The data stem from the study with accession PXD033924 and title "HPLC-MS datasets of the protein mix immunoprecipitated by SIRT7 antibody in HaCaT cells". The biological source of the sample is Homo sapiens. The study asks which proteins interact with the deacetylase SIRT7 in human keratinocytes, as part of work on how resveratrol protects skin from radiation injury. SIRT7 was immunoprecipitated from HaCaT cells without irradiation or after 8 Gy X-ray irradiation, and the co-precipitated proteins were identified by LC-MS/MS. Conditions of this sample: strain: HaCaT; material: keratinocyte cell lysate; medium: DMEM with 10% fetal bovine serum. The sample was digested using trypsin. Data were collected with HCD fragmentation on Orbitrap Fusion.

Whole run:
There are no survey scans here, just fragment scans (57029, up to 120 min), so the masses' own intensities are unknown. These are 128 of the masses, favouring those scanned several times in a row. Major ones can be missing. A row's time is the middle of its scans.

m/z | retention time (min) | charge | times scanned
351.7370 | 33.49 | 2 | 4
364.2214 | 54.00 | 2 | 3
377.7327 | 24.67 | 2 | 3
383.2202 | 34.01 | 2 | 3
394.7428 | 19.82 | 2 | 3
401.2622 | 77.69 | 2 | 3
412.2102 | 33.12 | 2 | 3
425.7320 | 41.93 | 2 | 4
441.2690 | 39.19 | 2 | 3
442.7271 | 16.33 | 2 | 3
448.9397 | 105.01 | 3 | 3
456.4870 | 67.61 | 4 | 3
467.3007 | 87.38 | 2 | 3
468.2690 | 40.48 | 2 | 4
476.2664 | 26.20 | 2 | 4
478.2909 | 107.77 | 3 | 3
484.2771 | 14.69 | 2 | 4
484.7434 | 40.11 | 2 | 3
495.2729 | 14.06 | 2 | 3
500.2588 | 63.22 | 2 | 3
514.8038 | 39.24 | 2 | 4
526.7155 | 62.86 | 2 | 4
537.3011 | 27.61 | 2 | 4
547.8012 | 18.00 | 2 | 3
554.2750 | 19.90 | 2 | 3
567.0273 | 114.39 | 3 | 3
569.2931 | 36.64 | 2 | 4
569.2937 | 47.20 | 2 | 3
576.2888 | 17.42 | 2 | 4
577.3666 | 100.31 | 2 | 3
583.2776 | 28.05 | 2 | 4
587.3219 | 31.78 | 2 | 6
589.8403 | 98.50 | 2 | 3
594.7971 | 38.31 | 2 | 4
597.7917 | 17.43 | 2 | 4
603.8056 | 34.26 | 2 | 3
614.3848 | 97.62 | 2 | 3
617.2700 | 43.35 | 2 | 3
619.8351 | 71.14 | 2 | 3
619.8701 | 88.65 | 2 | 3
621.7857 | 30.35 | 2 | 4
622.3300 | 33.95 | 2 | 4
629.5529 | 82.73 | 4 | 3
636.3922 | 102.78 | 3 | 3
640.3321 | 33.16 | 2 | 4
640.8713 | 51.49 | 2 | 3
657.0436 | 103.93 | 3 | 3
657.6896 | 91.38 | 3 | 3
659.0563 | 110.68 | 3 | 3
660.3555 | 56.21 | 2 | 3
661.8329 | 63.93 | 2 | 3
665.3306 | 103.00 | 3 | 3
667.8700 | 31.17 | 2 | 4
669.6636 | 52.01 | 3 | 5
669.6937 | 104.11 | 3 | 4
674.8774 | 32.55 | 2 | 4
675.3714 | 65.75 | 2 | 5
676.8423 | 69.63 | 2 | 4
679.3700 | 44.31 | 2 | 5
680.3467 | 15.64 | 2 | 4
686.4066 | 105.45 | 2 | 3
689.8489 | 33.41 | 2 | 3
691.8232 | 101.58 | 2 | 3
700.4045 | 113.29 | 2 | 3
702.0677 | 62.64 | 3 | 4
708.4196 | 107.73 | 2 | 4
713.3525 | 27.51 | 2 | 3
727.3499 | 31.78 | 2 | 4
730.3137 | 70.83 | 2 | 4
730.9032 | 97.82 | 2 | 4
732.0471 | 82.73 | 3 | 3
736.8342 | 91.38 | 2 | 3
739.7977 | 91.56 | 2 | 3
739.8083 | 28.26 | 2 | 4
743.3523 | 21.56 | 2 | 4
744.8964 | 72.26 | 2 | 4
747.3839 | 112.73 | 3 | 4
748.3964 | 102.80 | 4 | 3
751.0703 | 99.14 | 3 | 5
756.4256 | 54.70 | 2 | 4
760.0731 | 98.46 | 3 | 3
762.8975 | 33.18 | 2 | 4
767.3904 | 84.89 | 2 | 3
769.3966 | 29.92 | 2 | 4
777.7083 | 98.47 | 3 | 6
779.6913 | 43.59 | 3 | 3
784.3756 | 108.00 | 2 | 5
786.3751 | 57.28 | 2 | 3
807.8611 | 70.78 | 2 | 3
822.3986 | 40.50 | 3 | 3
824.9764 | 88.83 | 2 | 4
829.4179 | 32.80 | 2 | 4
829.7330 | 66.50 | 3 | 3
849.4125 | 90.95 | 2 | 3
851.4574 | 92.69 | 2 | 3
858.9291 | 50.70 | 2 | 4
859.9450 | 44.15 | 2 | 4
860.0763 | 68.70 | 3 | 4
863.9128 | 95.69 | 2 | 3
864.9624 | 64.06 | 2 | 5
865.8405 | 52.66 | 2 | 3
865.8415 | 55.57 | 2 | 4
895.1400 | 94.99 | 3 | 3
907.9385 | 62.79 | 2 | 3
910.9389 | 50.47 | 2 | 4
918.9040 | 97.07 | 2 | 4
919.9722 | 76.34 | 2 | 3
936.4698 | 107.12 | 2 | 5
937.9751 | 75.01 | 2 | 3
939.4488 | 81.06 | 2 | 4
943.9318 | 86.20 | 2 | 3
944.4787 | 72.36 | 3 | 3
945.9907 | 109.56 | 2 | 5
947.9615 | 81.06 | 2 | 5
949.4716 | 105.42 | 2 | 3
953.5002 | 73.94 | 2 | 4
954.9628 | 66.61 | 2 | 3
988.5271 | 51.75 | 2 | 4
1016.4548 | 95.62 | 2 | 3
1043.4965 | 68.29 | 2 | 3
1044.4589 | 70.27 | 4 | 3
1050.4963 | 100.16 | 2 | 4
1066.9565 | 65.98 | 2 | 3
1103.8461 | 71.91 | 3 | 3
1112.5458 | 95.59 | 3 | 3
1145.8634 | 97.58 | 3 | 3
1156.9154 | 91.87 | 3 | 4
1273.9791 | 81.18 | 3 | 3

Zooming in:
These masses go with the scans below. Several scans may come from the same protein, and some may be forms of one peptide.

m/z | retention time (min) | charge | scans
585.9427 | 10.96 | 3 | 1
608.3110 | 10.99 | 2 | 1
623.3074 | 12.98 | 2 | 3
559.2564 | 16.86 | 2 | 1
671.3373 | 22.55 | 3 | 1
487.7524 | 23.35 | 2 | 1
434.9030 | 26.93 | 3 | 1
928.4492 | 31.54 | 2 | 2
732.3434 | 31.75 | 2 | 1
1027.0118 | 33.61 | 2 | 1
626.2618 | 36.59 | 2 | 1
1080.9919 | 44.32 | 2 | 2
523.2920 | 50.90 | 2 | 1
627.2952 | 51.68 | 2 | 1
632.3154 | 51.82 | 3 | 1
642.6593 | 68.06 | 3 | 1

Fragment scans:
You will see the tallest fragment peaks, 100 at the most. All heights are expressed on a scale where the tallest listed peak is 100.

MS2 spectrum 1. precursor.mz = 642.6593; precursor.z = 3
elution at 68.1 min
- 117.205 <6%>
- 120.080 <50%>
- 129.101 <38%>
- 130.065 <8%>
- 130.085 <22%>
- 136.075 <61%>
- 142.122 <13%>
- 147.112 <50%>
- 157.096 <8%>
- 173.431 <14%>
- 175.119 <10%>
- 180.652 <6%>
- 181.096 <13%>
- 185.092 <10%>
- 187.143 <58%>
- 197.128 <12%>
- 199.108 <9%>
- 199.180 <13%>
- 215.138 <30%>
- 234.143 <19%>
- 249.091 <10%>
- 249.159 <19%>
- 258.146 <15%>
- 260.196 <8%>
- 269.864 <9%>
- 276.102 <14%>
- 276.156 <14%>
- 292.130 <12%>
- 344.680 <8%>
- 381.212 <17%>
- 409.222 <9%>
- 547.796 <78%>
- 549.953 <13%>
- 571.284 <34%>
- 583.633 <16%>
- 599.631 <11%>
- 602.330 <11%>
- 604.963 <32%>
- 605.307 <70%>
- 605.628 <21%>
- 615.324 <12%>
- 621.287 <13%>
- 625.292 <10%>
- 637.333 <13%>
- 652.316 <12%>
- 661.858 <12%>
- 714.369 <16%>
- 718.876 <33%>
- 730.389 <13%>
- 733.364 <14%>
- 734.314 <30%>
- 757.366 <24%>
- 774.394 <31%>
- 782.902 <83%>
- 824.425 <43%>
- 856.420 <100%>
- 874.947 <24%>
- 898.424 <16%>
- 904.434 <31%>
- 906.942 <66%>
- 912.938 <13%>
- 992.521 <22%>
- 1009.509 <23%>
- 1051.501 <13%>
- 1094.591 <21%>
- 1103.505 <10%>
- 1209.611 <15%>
Interpreted peaks: 147.11 y1 +K | 276.16 y2 +E | 1094.59 y9 | 547.80 y9^2 | 1209.61 y10 +N[Deamidated] | 605.31 y10^2 | 661.86 y11^2 +L | 718.88 y12^2 +N | 782.90 y13^2 +Q | 856.42 y14^2 +M[Oxidation] | 571.28 y14^3 | 906.94 y15^2 +T | 604.96 y15^3 | 215.14 b2 +IT | 1103.51 b9 | 129.10 y1-H2O | 130.09 y1-NH3 | 258.15 y2-H2O | 774.39 y13-NH3^2 | 824.43 y14-CH4SO^2 | 874.95 y15-CH4SO^2 | 898.42 y15-NH3^2 | 197.13 b2-H2O | 187.14 a2 | 249.09 internal TM[Oxidation] | 276.10 internal M[Oxidation]Q | 136.08 immonium Y
Suggested sequence: ITM[Oxidation]QNLN[Deamidated]DRLASYLEK
How sure: 99%
Protein: Keratin, type I cytoskeletal 13 (KRT13, P13646) (or a close relative)

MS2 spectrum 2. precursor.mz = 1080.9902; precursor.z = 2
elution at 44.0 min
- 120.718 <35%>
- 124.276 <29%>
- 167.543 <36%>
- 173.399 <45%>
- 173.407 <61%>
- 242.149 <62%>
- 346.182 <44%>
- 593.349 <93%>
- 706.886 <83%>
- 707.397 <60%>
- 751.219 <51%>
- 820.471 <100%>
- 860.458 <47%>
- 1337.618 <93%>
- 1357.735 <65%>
Interpreted peaks: 346.18 y4 | 1337.62 y15 | 242.15 b2 +LQ
Suggested sequence: LQSSSASYGGGFGGGSC[+71.0371]QLGGGR
How sure: 60%
Protein: Keratin, type I cytoskeletal 13 (KRT13, P13646) (or a close relative), if the peptide is right

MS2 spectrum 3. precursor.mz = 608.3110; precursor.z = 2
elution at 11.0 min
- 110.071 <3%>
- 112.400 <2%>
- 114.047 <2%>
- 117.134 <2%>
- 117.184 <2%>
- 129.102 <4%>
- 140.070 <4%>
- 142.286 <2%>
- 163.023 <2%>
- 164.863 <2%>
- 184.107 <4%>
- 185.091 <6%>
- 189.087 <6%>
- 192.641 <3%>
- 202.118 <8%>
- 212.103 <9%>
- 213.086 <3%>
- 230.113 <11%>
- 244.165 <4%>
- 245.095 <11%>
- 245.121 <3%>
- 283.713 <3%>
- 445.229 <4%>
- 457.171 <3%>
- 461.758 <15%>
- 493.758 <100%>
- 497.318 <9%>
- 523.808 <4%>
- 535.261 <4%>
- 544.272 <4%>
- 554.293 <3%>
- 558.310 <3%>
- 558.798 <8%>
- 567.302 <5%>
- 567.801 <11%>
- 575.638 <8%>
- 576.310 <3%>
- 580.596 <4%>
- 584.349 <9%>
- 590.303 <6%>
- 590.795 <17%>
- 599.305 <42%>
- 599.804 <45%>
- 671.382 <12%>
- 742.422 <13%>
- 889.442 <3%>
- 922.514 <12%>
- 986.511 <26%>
Interpreted peaks: 244.17 y2 +PK | 497.32 y4 +PR | 584.35 y5 +S | 671.38 y6 +S | 742.42 y7 +A | 889.44 y8 +M[Oxidation] | 445.23 y8^2 | 986.51 y9 +P | 493.76 y9^2 | 544.27 y10^2 +T | 230.11 b2 +QT | 535.26 b10^2 | 129.10 y1-H2O | 922.51 y9-CH4SO | 461.76 y9-CH4SO^2 | 212.10 b2-H2O | 213.09 b2-NH3 | 457.17 b4-NH3 | 202.12 a2 | 576.31 prec-CH4SO^2 | 599.31 prec-H2O^2 | 599.80 prec-NH3^2 | 185.09 internal SP | 245.10 internal PM[Oxidation]
Suggested sequence: QTPM[Oxidation]ASSPRPK
How sure: 99%
Protein: Heterochromatin protein 1-binding protein 3 (HP1BP3, Q5SSJ5)

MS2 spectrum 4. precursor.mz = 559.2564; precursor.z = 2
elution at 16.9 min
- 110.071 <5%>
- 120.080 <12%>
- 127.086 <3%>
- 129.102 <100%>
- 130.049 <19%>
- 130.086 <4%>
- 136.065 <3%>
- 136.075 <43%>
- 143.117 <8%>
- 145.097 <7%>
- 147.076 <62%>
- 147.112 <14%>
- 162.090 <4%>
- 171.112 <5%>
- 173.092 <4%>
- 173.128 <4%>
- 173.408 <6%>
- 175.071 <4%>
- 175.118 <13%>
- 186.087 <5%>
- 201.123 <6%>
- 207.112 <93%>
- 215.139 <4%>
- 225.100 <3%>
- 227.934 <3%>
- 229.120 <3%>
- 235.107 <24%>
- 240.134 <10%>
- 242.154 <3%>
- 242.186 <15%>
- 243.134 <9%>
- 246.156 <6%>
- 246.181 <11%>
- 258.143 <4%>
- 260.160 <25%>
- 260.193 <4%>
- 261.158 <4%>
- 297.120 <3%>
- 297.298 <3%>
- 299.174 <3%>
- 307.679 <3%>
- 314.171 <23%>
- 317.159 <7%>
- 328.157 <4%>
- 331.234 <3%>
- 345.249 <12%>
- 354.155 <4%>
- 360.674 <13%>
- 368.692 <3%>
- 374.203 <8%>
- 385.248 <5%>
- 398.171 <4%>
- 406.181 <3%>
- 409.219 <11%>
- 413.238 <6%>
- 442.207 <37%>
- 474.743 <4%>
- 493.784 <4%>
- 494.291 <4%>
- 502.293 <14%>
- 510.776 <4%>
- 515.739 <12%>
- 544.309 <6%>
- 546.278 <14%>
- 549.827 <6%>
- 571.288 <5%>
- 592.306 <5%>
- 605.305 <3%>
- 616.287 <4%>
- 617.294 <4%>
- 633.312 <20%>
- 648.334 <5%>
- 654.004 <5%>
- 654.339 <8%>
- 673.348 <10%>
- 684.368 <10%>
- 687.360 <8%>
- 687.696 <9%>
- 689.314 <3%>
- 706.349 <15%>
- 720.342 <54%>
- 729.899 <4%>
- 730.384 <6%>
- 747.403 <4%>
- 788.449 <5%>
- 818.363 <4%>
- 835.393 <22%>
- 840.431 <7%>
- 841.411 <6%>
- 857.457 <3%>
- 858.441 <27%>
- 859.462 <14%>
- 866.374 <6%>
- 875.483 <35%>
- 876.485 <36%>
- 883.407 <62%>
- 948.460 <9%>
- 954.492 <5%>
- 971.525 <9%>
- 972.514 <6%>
Interpreted peaks: 175.12 y1 +R | 246.16 y2 +A | 409.22 y3 +Y | 546.28 y4 +H | 633.31 y5 +S | 317.16 y5^2 | 720.34 y6 +S | 360.67 y6^2 | 883.41 y7 +Y | 442.21 y7^2 | 515.74 y8^2 +F | 235.11 b2 +SF | 398.17 b3 +Y | 616.29 y5-NH3 | 866.37 y7-NH3 | 207.11 a2 | 110.07 immonium H | 120.08 immonium F | 136.08 immonium Y
Suggested sequence: SFYSSHYAR
How sure: 99%
Protein: Periphilin-1 (PPHLN1, Q8NEY8)

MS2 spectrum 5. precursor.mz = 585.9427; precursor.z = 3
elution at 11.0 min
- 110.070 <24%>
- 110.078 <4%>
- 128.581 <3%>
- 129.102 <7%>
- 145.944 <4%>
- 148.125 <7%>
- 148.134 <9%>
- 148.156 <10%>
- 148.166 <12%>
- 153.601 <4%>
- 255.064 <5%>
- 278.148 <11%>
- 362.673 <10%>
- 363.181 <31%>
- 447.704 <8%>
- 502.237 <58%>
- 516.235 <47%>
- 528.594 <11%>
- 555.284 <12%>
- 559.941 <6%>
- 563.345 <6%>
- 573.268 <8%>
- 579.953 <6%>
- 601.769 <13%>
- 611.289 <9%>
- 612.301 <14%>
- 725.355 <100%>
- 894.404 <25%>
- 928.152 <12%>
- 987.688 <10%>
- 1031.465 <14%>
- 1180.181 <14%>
Interpreted peaks: 555.28 y5 | 278.15 y5^2 | 612.30 y6 +G | 725.36 y7 +P[Oxidation] | 363.18 y7^2 | 573.27 y11^2 | 601.77 y12^2 +G | 528.59 y16^3 | 611.29 b7 | 362.67 b8^2 +P[Oxidation] | 894.40 b10 +P[Oxidation]G | 447.70 b10^2 | 1031.47 b11 +H | 516.24 b11^2 | 110.07 immonium H
Suggested sequence: GDRGPAGP[Oxidation]P[Oxidation]GHP[Oxidation]GP[Oxidation]P[Oxidation]GPR
How sure: 20%
Close rivals: GDRGPAGP[Oxidation]P[Oxidation]GHP[Oxidation]GPP[Oxidation]GP[Oxidation]R (20%)
Too few site-determining ions to place the modification firmly.
Protein: Collagen alpha-1(XVII) chain (COL17A1, Q9UMD9), if the peptide is right

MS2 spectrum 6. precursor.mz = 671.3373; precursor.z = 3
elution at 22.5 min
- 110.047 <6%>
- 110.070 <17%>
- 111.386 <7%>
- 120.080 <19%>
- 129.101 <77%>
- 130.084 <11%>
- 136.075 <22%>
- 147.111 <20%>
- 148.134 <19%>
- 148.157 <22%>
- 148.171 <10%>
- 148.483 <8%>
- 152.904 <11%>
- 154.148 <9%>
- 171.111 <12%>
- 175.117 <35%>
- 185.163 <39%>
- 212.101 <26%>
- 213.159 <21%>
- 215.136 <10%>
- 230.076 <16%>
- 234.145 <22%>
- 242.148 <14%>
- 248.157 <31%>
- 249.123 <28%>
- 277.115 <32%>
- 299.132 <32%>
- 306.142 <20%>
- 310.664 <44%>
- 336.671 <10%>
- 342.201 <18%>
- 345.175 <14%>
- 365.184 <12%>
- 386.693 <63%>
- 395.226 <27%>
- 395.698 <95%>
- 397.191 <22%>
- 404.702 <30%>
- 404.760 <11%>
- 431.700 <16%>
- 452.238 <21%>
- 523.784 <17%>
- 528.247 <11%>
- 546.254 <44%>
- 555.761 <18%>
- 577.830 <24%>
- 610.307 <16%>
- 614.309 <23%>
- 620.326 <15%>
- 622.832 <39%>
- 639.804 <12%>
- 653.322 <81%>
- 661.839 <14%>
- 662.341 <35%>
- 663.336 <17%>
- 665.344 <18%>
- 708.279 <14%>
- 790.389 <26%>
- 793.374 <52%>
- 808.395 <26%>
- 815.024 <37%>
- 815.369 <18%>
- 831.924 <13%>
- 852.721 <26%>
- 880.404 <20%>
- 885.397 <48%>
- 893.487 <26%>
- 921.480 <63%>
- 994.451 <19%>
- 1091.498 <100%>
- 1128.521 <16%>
Interpreted peaks: 175.12 y1 +R | 793.37 y7 | 397.19 y7^2 | 880.40 y8 +S | 994.45 y9 +N | 1091.50 y10 +P | 546.25 y10^2 | 653.32 y12^2 +TL | 620.33 b6 | 310.66 b6^2 | 808.40 b8 +ST | 404.70 b8^2 | 921.48 b9 +L | 610.31 b12^2 +PNS | 431.70 y8-H2O^2 | 345.18 b7-H2O^2 | 790.39 b8-H2O | 395.70 b8-H2O^2 | 893.49 a9 | 212.10 internal PN | 215.14 internal TL | 249.12 internal TF | 277.12 internal FE | 299.13 internal PNS | 110.07 immonium H | 120.08 immonium F
Suggested sequence: RAHSPASTLPNSPGSTFER
How sure: 99%
Protein: Collagen alpha-1(XVII) chain (COL17A1, Q9UMD9)

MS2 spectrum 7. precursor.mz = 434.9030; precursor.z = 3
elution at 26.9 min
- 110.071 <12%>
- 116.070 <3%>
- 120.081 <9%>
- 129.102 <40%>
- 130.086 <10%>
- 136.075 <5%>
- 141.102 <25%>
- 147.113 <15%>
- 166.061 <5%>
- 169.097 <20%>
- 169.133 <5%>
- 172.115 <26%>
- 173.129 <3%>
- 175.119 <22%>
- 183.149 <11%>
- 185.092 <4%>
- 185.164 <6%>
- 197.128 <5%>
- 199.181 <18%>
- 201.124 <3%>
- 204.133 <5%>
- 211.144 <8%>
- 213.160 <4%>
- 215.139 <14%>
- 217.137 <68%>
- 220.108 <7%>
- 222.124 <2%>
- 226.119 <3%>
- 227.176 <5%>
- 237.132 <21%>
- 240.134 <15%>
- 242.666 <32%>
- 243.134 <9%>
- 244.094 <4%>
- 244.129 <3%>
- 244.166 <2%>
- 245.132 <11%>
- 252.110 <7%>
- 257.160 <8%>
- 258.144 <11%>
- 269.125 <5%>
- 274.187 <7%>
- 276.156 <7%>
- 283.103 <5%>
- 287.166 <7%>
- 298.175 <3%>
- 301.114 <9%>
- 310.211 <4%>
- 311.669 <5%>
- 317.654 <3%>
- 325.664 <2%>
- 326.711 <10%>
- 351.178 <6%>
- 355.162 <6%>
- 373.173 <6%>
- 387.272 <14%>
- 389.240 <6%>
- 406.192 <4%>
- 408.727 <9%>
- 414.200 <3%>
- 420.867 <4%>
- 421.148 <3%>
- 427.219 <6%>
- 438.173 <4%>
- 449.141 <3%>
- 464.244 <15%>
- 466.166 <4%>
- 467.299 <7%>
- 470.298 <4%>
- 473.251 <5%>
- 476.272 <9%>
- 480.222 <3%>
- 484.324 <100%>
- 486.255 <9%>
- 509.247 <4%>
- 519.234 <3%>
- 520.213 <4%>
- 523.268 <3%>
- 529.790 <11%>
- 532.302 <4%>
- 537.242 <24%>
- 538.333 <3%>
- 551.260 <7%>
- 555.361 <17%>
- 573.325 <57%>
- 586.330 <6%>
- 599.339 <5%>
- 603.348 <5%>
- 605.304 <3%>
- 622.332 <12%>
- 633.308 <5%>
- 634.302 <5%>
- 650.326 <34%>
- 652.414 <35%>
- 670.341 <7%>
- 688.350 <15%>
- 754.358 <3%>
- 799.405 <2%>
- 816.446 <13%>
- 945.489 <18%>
Interpreted peaks: 147.11 y1 +K | 276.16 y2 +E | 389.24 y3 +L | 476.27 y4 +S | 573.33 y5 +P | 287.17 y5^2 | 688.35 y6 +D | 816.45 y7 +K | 408.73 y7^2 | 945.49 y8 +E | 473.25 y8^2 | 529.79 y9^2 +I | 586.33 y10^2 +L | 245.13 b2 +ML | 129.10 y1-H2O | 130.09 y1-NH3 | 258.14 y2-H2O | 670.34 y6-H2O | 464.24 y8-H2O^2 | 217.14 a2 | 298.18 internal PSL | 355.16 internal EKD-H2O | 373.17 internal EKD | 427.22 internal PSLE | 486.26 internal IEKD
Suggested sequence: MLIEKDPSLEK
How sure: 99%
Protein: Periphilin-1 (PPHLN1, Q8NEY8)

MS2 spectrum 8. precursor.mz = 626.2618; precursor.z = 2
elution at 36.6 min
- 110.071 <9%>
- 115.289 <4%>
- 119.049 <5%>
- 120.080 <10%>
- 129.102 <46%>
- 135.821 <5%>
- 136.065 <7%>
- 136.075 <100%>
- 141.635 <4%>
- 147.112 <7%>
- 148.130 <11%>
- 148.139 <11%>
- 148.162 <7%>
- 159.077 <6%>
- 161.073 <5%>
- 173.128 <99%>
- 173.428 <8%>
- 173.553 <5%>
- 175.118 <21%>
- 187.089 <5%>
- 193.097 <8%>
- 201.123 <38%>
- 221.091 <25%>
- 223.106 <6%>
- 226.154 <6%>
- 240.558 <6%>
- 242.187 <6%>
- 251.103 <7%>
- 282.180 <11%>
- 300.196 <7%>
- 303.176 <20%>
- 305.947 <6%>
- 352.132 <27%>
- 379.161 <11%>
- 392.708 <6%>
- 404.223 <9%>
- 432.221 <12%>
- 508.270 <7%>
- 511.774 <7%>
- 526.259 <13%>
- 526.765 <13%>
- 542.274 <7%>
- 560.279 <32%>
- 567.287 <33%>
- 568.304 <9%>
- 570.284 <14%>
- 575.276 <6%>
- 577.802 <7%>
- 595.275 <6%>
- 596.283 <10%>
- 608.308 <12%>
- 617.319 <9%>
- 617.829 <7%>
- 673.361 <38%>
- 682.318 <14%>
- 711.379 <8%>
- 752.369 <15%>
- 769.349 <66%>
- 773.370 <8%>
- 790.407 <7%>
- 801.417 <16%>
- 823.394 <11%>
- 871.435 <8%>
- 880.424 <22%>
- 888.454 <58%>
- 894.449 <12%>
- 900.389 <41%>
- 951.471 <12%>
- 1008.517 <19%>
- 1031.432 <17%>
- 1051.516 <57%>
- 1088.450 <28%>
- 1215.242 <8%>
Interpreted peaks: 175.12 y1 +R | 404.22 y4 +GTA | 567.29 y5 +Y | 682.32 y6 +D | 769.35 y7 +S | 900.39 y8 +M | 1031.43 y9 +M | 1088.45 y10 +G | 221.09 b2 +YG | 352.13 b3 +M | 193.10 a2 | 136.08 immonium Y
Suggested sequence: YGMMSDYGTAR
How sure: 99%
Protein: Catenin delta-1 (CTNND1, O60716)

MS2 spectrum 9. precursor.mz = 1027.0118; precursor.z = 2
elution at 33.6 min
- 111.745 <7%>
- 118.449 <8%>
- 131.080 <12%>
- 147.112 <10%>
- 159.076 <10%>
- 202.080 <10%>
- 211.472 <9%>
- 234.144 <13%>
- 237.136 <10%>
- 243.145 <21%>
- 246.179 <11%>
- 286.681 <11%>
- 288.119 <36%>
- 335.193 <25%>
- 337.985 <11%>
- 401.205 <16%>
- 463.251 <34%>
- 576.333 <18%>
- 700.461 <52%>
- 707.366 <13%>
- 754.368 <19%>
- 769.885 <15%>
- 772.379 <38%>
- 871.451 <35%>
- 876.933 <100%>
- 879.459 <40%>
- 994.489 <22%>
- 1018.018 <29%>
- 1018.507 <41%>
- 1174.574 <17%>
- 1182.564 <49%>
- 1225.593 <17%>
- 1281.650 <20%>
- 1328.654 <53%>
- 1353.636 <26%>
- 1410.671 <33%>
Interpreted peaks: 147.11 y1 +K | 234.14 y2 +S | 335.19 y3 +T | 463.25 y4 +Q | 576.33 y5 +I | 707.37 y6 +M | 879.46 y8 +TA | 994.49 y9 +N[Deamidated] | 1182.56 y11 +ST | 1281.65 y12 +V | 1410.67 y13 +E | 769.89 y14^2 +K | 159.08 b2 +SA | 288.12 b3 +E | 401.21 b4 +L | 772.38 b7 +NKE | 871.45 b8 +V | 1174.57 b11 +STN[Deamidated] | 754.37 b7-H2O | 131.08 a2 | 1018.02 prec-H2O^2 | 1018.51 prec-NH3^2 | 243.15 internal NK
Suggested sequence: SAELNKEVSTN[Deamidated]TAMIQTSK
How sure: 99%
Protein: Keratin, type I cytoskeletal 13 (KRT13, P13646) (or a close relative)

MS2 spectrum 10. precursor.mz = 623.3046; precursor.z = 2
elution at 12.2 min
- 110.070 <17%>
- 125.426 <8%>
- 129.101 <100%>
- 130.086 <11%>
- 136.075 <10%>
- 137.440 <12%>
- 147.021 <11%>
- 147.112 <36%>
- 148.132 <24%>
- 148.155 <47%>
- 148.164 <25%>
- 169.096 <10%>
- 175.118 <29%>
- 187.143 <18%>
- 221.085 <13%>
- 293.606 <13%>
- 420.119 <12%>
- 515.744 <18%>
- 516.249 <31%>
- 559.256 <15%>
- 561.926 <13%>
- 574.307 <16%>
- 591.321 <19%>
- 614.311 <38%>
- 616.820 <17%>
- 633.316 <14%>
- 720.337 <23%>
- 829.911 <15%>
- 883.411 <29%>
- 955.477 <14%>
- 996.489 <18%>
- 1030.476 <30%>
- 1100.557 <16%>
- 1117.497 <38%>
Compared with scan 4, this peptide measures about 128.10 Da heavier. Shared peaks include scan 4's y1, y5, y6, y7 and y8^2.
Interpreted peaks: 175.12 y1 +R | 633.32 y5 | 720.34 y6 +S | 883.41 y7 +Y | 1030.48 y8 +F | 515.74 y8^2 | 1117.50 y9 +S | 559.26 y9^2 | 614.31 prec-H2O^2 | 110.07 immonium H | 136.08 immonium Y
Suggested sequence: KSFYSSHYAR
How sure: 99%
Protein: Periphilin-1 (PPHLN1, Q8NEY8)

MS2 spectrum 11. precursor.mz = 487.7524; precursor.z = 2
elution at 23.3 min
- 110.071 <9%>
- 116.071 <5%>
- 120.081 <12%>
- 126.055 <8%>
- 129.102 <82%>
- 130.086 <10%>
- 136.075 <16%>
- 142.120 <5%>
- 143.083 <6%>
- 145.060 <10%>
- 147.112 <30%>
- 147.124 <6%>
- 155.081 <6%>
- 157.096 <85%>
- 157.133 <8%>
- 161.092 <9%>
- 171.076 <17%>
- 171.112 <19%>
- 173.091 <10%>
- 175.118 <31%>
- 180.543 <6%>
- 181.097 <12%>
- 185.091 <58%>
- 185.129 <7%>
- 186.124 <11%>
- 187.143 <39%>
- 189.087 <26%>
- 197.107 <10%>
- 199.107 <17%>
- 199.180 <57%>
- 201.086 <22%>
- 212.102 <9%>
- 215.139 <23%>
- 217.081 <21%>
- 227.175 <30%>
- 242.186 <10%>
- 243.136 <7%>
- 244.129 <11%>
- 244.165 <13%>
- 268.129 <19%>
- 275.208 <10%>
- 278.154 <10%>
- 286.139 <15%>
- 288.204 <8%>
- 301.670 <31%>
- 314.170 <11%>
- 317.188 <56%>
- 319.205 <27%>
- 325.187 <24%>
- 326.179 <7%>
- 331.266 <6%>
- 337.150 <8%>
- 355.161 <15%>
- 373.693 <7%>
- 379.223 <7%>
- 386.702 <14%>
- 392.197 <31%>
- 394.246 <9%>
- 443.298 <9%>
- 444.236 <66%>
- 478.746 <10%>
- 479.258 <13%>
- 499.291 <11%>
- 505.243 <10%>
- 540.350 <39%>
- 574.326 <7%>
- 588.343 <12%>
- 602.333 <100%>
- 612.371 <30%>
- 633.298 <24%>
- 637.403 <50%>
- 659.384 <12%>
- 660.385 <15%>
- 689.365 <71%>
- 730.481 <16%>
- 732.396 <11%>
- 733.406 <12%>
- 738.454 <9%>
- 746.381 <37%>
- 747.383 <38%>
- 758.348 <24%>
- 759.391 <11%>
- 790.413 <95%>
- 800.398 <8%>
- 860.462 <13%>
Interpreted peaks: 147.11 y1 +K | 278.15 y2 +M | 392.20 y3 +N | 602.33 y5 +PL | 301.67 y5^2 | 689.37 y6 +S | 790.41 y7 +T | 444.24 y8^2 +P | 185.09 b2 +SP | 286.14 b3 +T | 129.10 y1-H2O | 130.09 y1-NH3 | 386.70 y7-H2O^2 | 268.13 b3-H2O | 355.16 b4-H2O | 157.10 a2 | 478.75 prec-H2O^2 | 325.19 internal PLN
Suggested sequence: SPTSPLNMK
How sure: 99%
Protein: SWI/SNF-related matrix-associated actin-dependent regulator of chromatin subfamily A member 1 (SMARCA1, P28370)
Apparently also in the isolation window: GKLEAIITPPPAKK/3 at m/z 488.30, with 186.12 b2 | 275.21 y2 | 443.30 y4 | 499.29 b5 | 540.35 y5 | 612.37 b6 | 637.40 y6 | 738.45 y7

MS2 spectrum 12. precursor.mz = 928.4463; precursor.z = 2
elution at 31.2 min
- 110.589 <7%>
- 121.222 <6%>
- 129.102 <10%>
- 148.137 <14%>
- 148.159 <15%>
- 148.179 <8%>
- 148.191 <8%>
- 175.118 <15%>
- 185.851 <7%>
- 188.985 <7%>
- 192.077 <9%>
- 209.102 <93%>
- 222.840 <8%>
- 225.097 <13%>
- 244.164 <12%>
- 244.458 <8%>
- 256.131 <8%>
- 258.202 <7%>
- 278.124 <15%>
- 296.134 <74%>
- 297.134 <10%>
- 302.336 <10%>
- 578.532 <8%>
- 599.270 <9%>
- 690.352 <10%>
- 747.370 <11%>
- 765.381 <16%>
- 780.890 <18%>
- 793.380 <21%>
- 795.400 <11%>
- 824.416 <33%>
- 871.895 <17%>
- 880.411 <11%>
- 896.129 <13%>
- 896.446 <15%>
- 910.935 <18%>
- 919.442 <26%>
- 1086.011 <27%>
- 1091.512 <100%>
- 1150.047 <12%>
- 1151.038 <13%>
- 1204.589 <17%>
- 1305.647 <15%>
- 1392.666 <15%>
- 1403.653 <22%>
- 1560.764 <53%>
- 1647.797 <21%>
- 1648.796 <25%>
Against scan 6, the neutral mass is about 156.11 Da lighter. Recurring here: that scan's y1, y7, y8 and y10. Moved by the same mass: that scan's b9 to 765.38 (b8 here).
Interpreted peaks: 175.12 y1 +R | 793.38 y7 | 880.41 y8 +S | 1091.51 y10 +PN | 1204.59 y11 +L | 1305.65 y12 +T | 1392.67 y13 +S | 1560.76 y15 +PA | 780.89 y15^2 | 1647.80 y16 +S | 209.10 b2 +AH | 296.13 b3 +S | 765.38 b8 | 278.12 b3-H2O | 747.37 b8-H2O | 919.44 prec-H2O^2 | 225.10 internal HS | 1648.80 y16 isotope
Suggested sequence: AHSPASTLPNSPGSTFER
How sure: 99%
Protein: Collagen alpha-1(XVII) chain (COL17A1, Q9UMD9)

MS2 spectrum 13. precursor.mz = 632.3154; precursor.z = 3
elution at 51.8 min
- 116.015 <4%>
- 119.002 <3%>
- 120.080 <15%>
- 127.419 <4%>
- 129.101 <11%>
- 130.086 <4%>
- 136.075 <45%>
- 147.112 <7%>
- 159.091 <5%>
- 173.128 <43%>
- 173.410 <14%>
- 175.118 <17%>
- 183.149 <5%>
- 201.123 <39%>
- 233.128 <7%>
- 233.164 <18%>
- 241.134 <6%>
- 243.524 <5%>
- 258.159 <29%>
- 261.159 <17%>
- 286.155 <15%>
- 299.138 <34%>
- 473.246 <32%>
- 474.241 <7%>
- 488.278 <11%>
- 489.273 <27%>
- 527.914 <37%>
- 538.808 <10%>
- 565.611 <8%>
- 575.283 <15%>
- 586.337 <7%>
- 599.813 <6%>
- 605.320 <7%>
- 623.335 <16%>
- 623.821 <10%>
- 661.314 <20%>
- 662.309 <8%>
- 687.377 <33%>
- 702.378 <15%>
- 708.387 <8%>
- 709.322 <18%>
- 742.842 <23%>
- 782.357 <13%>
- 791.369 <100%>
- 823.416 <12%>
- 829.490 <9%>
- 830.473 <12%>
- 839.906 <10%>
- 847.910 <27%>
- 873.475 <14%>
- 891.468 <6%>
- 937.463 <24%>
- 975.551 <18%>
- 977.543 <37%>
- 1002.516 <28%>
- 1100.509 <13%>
Interpreted peaks: 175.12 y1 +R | 575.28 y9^2 | 661.31 y11^2 +GD | 742.84 y12^2 +Y | 791.37 y13^2 +P | 527.91 y13^3 | 847.91 y14^2 +L | 565.61 y14^3 | 201.12 b2 +SI | 782.36 y13-H2O^2 | 173.13 a2 | 136.08 immonium Y
Suggested sequence: SILPYGDSMDRIEKDR
How sure: 90%
Protein: Collagen alpha-1(XVII) chain (COL17A1, Q9UMD9)

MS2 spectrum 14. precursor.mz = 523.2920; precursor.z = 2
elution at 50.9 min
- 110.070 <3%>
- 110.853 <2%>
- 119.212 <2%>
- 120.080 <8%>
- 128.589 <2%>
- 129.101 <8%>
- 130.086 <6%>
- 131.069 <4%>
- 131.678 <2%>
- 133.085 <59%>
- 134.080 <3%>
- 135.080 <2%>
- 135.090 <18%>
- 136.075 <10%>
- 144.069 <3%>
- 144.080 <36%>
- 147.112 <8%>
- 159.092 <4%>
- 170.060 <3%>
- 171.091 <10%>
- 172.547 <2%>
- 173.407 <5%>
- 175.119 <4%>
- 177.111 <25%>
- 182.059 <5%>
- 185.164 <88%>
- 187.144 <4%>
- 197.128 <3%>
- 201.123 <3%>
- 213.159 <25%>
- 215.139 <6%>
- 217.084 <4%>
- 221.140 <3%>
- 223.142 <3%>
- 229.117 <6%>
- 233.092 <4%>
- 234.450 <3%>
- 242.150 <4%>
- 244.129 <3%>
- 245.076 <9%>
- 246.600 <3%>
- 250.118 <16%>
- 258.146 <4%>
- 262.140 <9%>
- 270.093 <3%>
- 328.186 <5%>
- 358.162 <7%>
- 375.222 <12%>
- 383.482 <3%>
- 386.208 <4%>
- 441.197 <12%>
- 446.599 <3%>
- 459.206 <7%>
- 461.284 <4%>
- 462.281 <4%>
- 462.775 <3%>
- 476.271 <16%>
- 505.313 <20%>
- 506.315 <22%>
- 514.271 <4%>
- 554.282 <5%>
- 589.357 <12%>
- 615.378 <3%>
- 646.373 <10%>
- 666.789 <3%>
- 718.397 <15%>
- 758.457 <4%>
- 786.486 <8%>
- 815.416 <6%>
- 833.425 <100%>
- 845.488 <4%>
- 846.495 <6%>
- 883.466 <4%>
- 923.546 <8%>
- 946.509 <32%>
Interpreted peaks: 147.11 y1 +K | 262.14 y2 +S[Formyl] | 375.22 y3 +L | 476.27 y4 +T | 589.36 y5 +L | 718.40 y6 +E | 833.43 y7 +D | 946.51 y8 +L | 213.16 b2 +VL | 328.19 b3 +D | 129.10 y1-H2O | 130.09 y1-NH3 | 244.13 y2-H2O | 815.42 y7-H2O | 185.16 a2 | 187.14 internal LT-CO | 197.13 internal LT-H2O | 201.12 internal LD-CO | 215.14 internal LT | 217.08 internal DE-CO | 229.12 internal LD | 245.08 internal DE | 358.16 internal LDE | 459.21 internal DELT
Suggested sequence: VLDELTLS[Formyl]K
How sure: 90%
Protein: Keratin, type I cytoskeletal 13 (KRT13, P13646) (or a close relative)

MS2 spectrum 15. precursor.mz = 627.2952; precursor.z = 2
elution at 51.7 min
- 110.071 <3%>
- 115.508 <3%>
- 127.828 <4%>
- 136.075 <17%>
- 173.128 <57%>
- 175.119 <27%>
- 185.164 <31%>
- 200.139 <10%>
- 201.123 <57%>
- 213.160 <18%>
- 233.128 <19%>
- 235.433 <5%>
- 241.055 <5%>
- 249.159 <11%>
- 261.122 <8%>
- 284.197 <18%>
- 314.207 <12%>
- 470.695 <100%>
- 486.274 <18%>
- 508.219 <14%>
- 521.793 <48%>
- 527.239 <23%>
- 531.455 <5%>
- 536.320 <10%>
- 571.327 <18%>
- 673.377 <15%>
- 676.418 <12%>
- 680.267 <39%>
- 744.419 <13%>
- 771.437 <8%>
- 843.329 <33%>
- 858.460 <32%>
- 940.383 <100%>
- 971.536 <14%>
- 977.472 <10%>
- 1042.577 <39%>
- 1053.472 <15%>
Relative to scan 13, this peptide measures about 641.35 Da lighter. Recurring here: that scan's b2 and y1. Shifted by that mass, divided by the ion's charge: scan 13's y13^2 to 470.70 (y8^2 here), y14^2 to 527.24 (y9^2 here).
Interpreted peaks: 175.12 y1 +R | 508.22 y4 +SMD | 680.27 y6 +GD | 843.33 y7 +Y | 940.38 y8 +P | 470.70 y8^2 | 1053.47 y9 +L | 527.24 y9^2 | 201.12 b2 +SI | 314.21 b3 +L | 173.13 a2 | 233.13 internal PY-CO | 261.12 internal PY | 136.08 immonium Y
Suggested sequence: SILPYGDSMDR
How sure: 99%
Protein: Collagen alpha-1(XVII) chain (COL17A1, Q9UMD9)
Apparently also in the isolation window: IVALNAHTFLR/2 at m/z 627.87, with 213.16 b2 | 284.20 b3 | 536.32 y4 | 673.38 y5 | 744.42 y6 | 858.46 y7 | 971.54 y8 | 1042.58 y9

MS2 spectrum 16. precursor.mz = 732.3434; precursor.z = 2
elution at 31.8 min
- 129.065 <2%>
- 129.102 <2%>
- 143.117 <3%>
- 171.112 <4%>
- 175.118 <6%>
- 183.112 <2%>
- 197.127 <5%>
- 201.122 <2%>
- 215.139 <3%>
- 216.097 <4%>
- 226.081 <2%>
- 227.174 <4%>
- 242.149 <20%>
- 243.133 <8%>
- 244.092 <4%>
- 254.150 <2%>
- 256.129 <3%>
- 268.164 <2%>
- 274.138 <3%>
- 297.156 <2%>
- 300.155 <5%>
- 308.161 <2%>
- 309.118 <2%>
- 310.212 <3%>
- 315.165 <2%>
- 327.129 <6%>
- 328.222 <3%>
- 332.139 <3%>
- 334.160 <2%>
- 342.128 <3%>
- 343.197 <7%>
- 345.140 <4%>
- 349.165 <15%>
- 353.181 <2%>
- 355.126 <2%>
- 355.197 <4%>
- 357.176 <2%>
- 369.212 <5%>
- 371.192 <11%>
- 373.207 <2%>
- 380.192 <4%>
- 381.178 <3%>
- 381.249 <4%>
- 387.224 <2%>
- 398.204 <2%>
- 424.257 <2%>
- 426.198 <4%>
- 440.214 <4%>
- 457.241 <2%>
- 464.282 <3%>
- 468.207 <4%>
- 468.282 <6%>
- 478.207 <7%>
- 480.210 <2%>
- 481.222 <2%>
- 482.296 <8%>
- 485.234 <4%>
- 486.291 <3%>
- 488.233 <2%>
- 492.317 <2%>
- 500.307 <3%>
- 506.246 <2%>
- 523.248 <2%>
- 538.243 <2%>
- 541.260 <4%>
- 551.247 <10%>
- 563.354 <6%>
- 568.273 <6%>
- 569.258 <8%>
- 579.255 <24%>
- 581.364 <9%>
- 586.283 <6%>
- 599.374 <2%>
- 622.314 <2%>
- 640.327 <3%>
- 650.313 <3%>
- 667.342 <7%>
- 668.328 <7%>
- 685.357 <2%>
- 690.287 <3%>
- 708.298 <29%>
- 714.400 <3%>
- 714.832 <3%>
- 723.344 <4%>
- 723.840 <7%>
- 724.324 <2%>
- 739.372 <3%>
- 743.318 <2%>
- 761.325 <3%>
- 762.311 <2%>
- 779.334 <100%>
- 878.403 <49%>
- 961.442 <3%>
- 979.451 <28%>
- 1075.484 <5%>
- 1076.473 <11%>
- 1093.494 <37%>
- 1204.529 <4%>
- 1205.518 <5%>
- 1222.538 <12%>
Interpreted peaks: 175.12 y1 +R | 349.17 y2 +C[+71.0371] | 478.21 y3 +E | 579.26 y4 +T | 708.30 y5 +E | 779.33 y6 +A | 878.40 y7 +V | 979.45 y8 +T | 1093.49 y9 +N | 1222.54 y10 +E | 129.07 b2 +AG | 242.15 b3 +L | 371.19 b4 +E | 485.23 b5 +N | 586.28 b6 +T | 685.36 b7 +V | 332.14 y2-NH3 | 690.29 y5-H2O | 761.33 y6-H2O | 762.31 y6-NH3 | 961.44 y8-H2O | 481.22 y8-H2O^2 | 1075.48 y9-H2O | 1076.47 y9-NH3 | 538.24 y9-H2O^2 | 1204.53 y10-H2O | 1205.52 y10-NH3 | 353.18 b4-H2O | 468.21 b5-NH3 | 568.27 b6-H2O | 569.26 b6-NH3 | 667.34 b7-H2O | 668.33 b7-NH3 | 343.20 a4 | 457.24 a5 | 723.34 prec-H2O^2 | 143.12 internal GL-CO | 171.11 internal GL | 183.11 internal TV-H2O | 201.12 internal TV | 215.14 internal LE-CO | 216.10 internal NT | 226.08 internal EN-H2O | 243.13 internal LE | 244.09 internal EN | 297.16 internal NTV-H2O | 300.16 internal GLE | 315.17 internal NTV | 327.13 internal ENT-H2O | 345.14 internal ENT | 357.18 internal LEN | 723.84 prec-H2O^2 isotope
Suggested sequence: AGLENTVAETEC[+71.0371]R
How sure: 90%
Protein: Keratin, type I cytoskeletal 13 (KRT13, P13646) (or a close relative)

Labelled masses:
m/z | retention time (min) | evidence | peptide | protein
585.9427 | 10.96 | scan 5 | GDRGPAGP[Oxidation]P[Oxidation]GHP[Oxidation]GP[Oxidation]P[Oxidation]GPR (only a guess) | COL17A1, if the peptide is right
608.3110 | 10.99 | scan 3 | QTPM[Oxidation]ASSPRPK | HP1BP3
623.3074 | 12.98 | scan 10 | KSFYSSHYAR | PPHLN1
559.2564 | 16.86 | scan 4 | SFYSSHYAR | PPHLN1
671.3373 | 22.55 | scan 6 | RAHSPASTLPNSPGSTFER | COL17A1
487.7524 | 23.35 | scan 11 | SPTSPLNMK | SMARCA1
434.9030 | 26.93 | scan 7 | MLIEKDPSLEK | PPHLN1
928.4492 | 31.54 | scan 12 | AHSPASTLPNSPGSTFER | COL17A1
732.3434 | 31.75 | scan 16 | AGLENTVAETEC[+71.0371]R | KRT13 (or a close relative)
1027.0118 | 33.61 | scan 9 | SAELNKEVSTN[Deamidated]TAMIQTSK | KRT13 (or a close relative)
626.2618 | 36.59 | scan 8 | YGMMSDYGTAR | CTNND1
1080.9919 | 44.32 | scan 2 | LQSSSASYGGGFGGGSC[+71.0371]QLGGGR (uncertain) | KRT13 (or a close relative), if the peptide is right
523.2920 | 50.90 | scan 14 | VLDELTLS[Formyl]K | KRT13 (or a close relative)
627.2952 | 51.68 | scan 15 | SILPYGDSMDR | COL17A1
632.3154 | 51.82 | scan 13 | SILPYGDSMDRIEKDR | COL17A1
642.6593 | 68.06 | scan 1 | ITM[Oxidation]QNLN[Deamidated]DRLASYLEK | KRT13 (or a close relative)

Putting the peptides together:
- Scans 1, 9, 14 and 16: 4 peptides of Keratin, type I cytoskeletal 13 (KRT13, P13646). These scans cover residues 106-121, 214-222, 300-318 and 343-355 of its 458 residues. Scan 2 may belong here too.
- Scans 4, 7 and 10: 3 peptides of Periphilin-1 (PPHLN1, Q8NEY8). These scans cover residues 109-118 and 318-328 of its 458 residues.
- Scans 6, 12, 13 and 15: 4 peptides of Collagen alpha-1(XVII) chain (COL17A1, Q9UMD9). These scans cover residues 82-100 and 508-523 of its 1497 residues. Scan 5 may belong here too.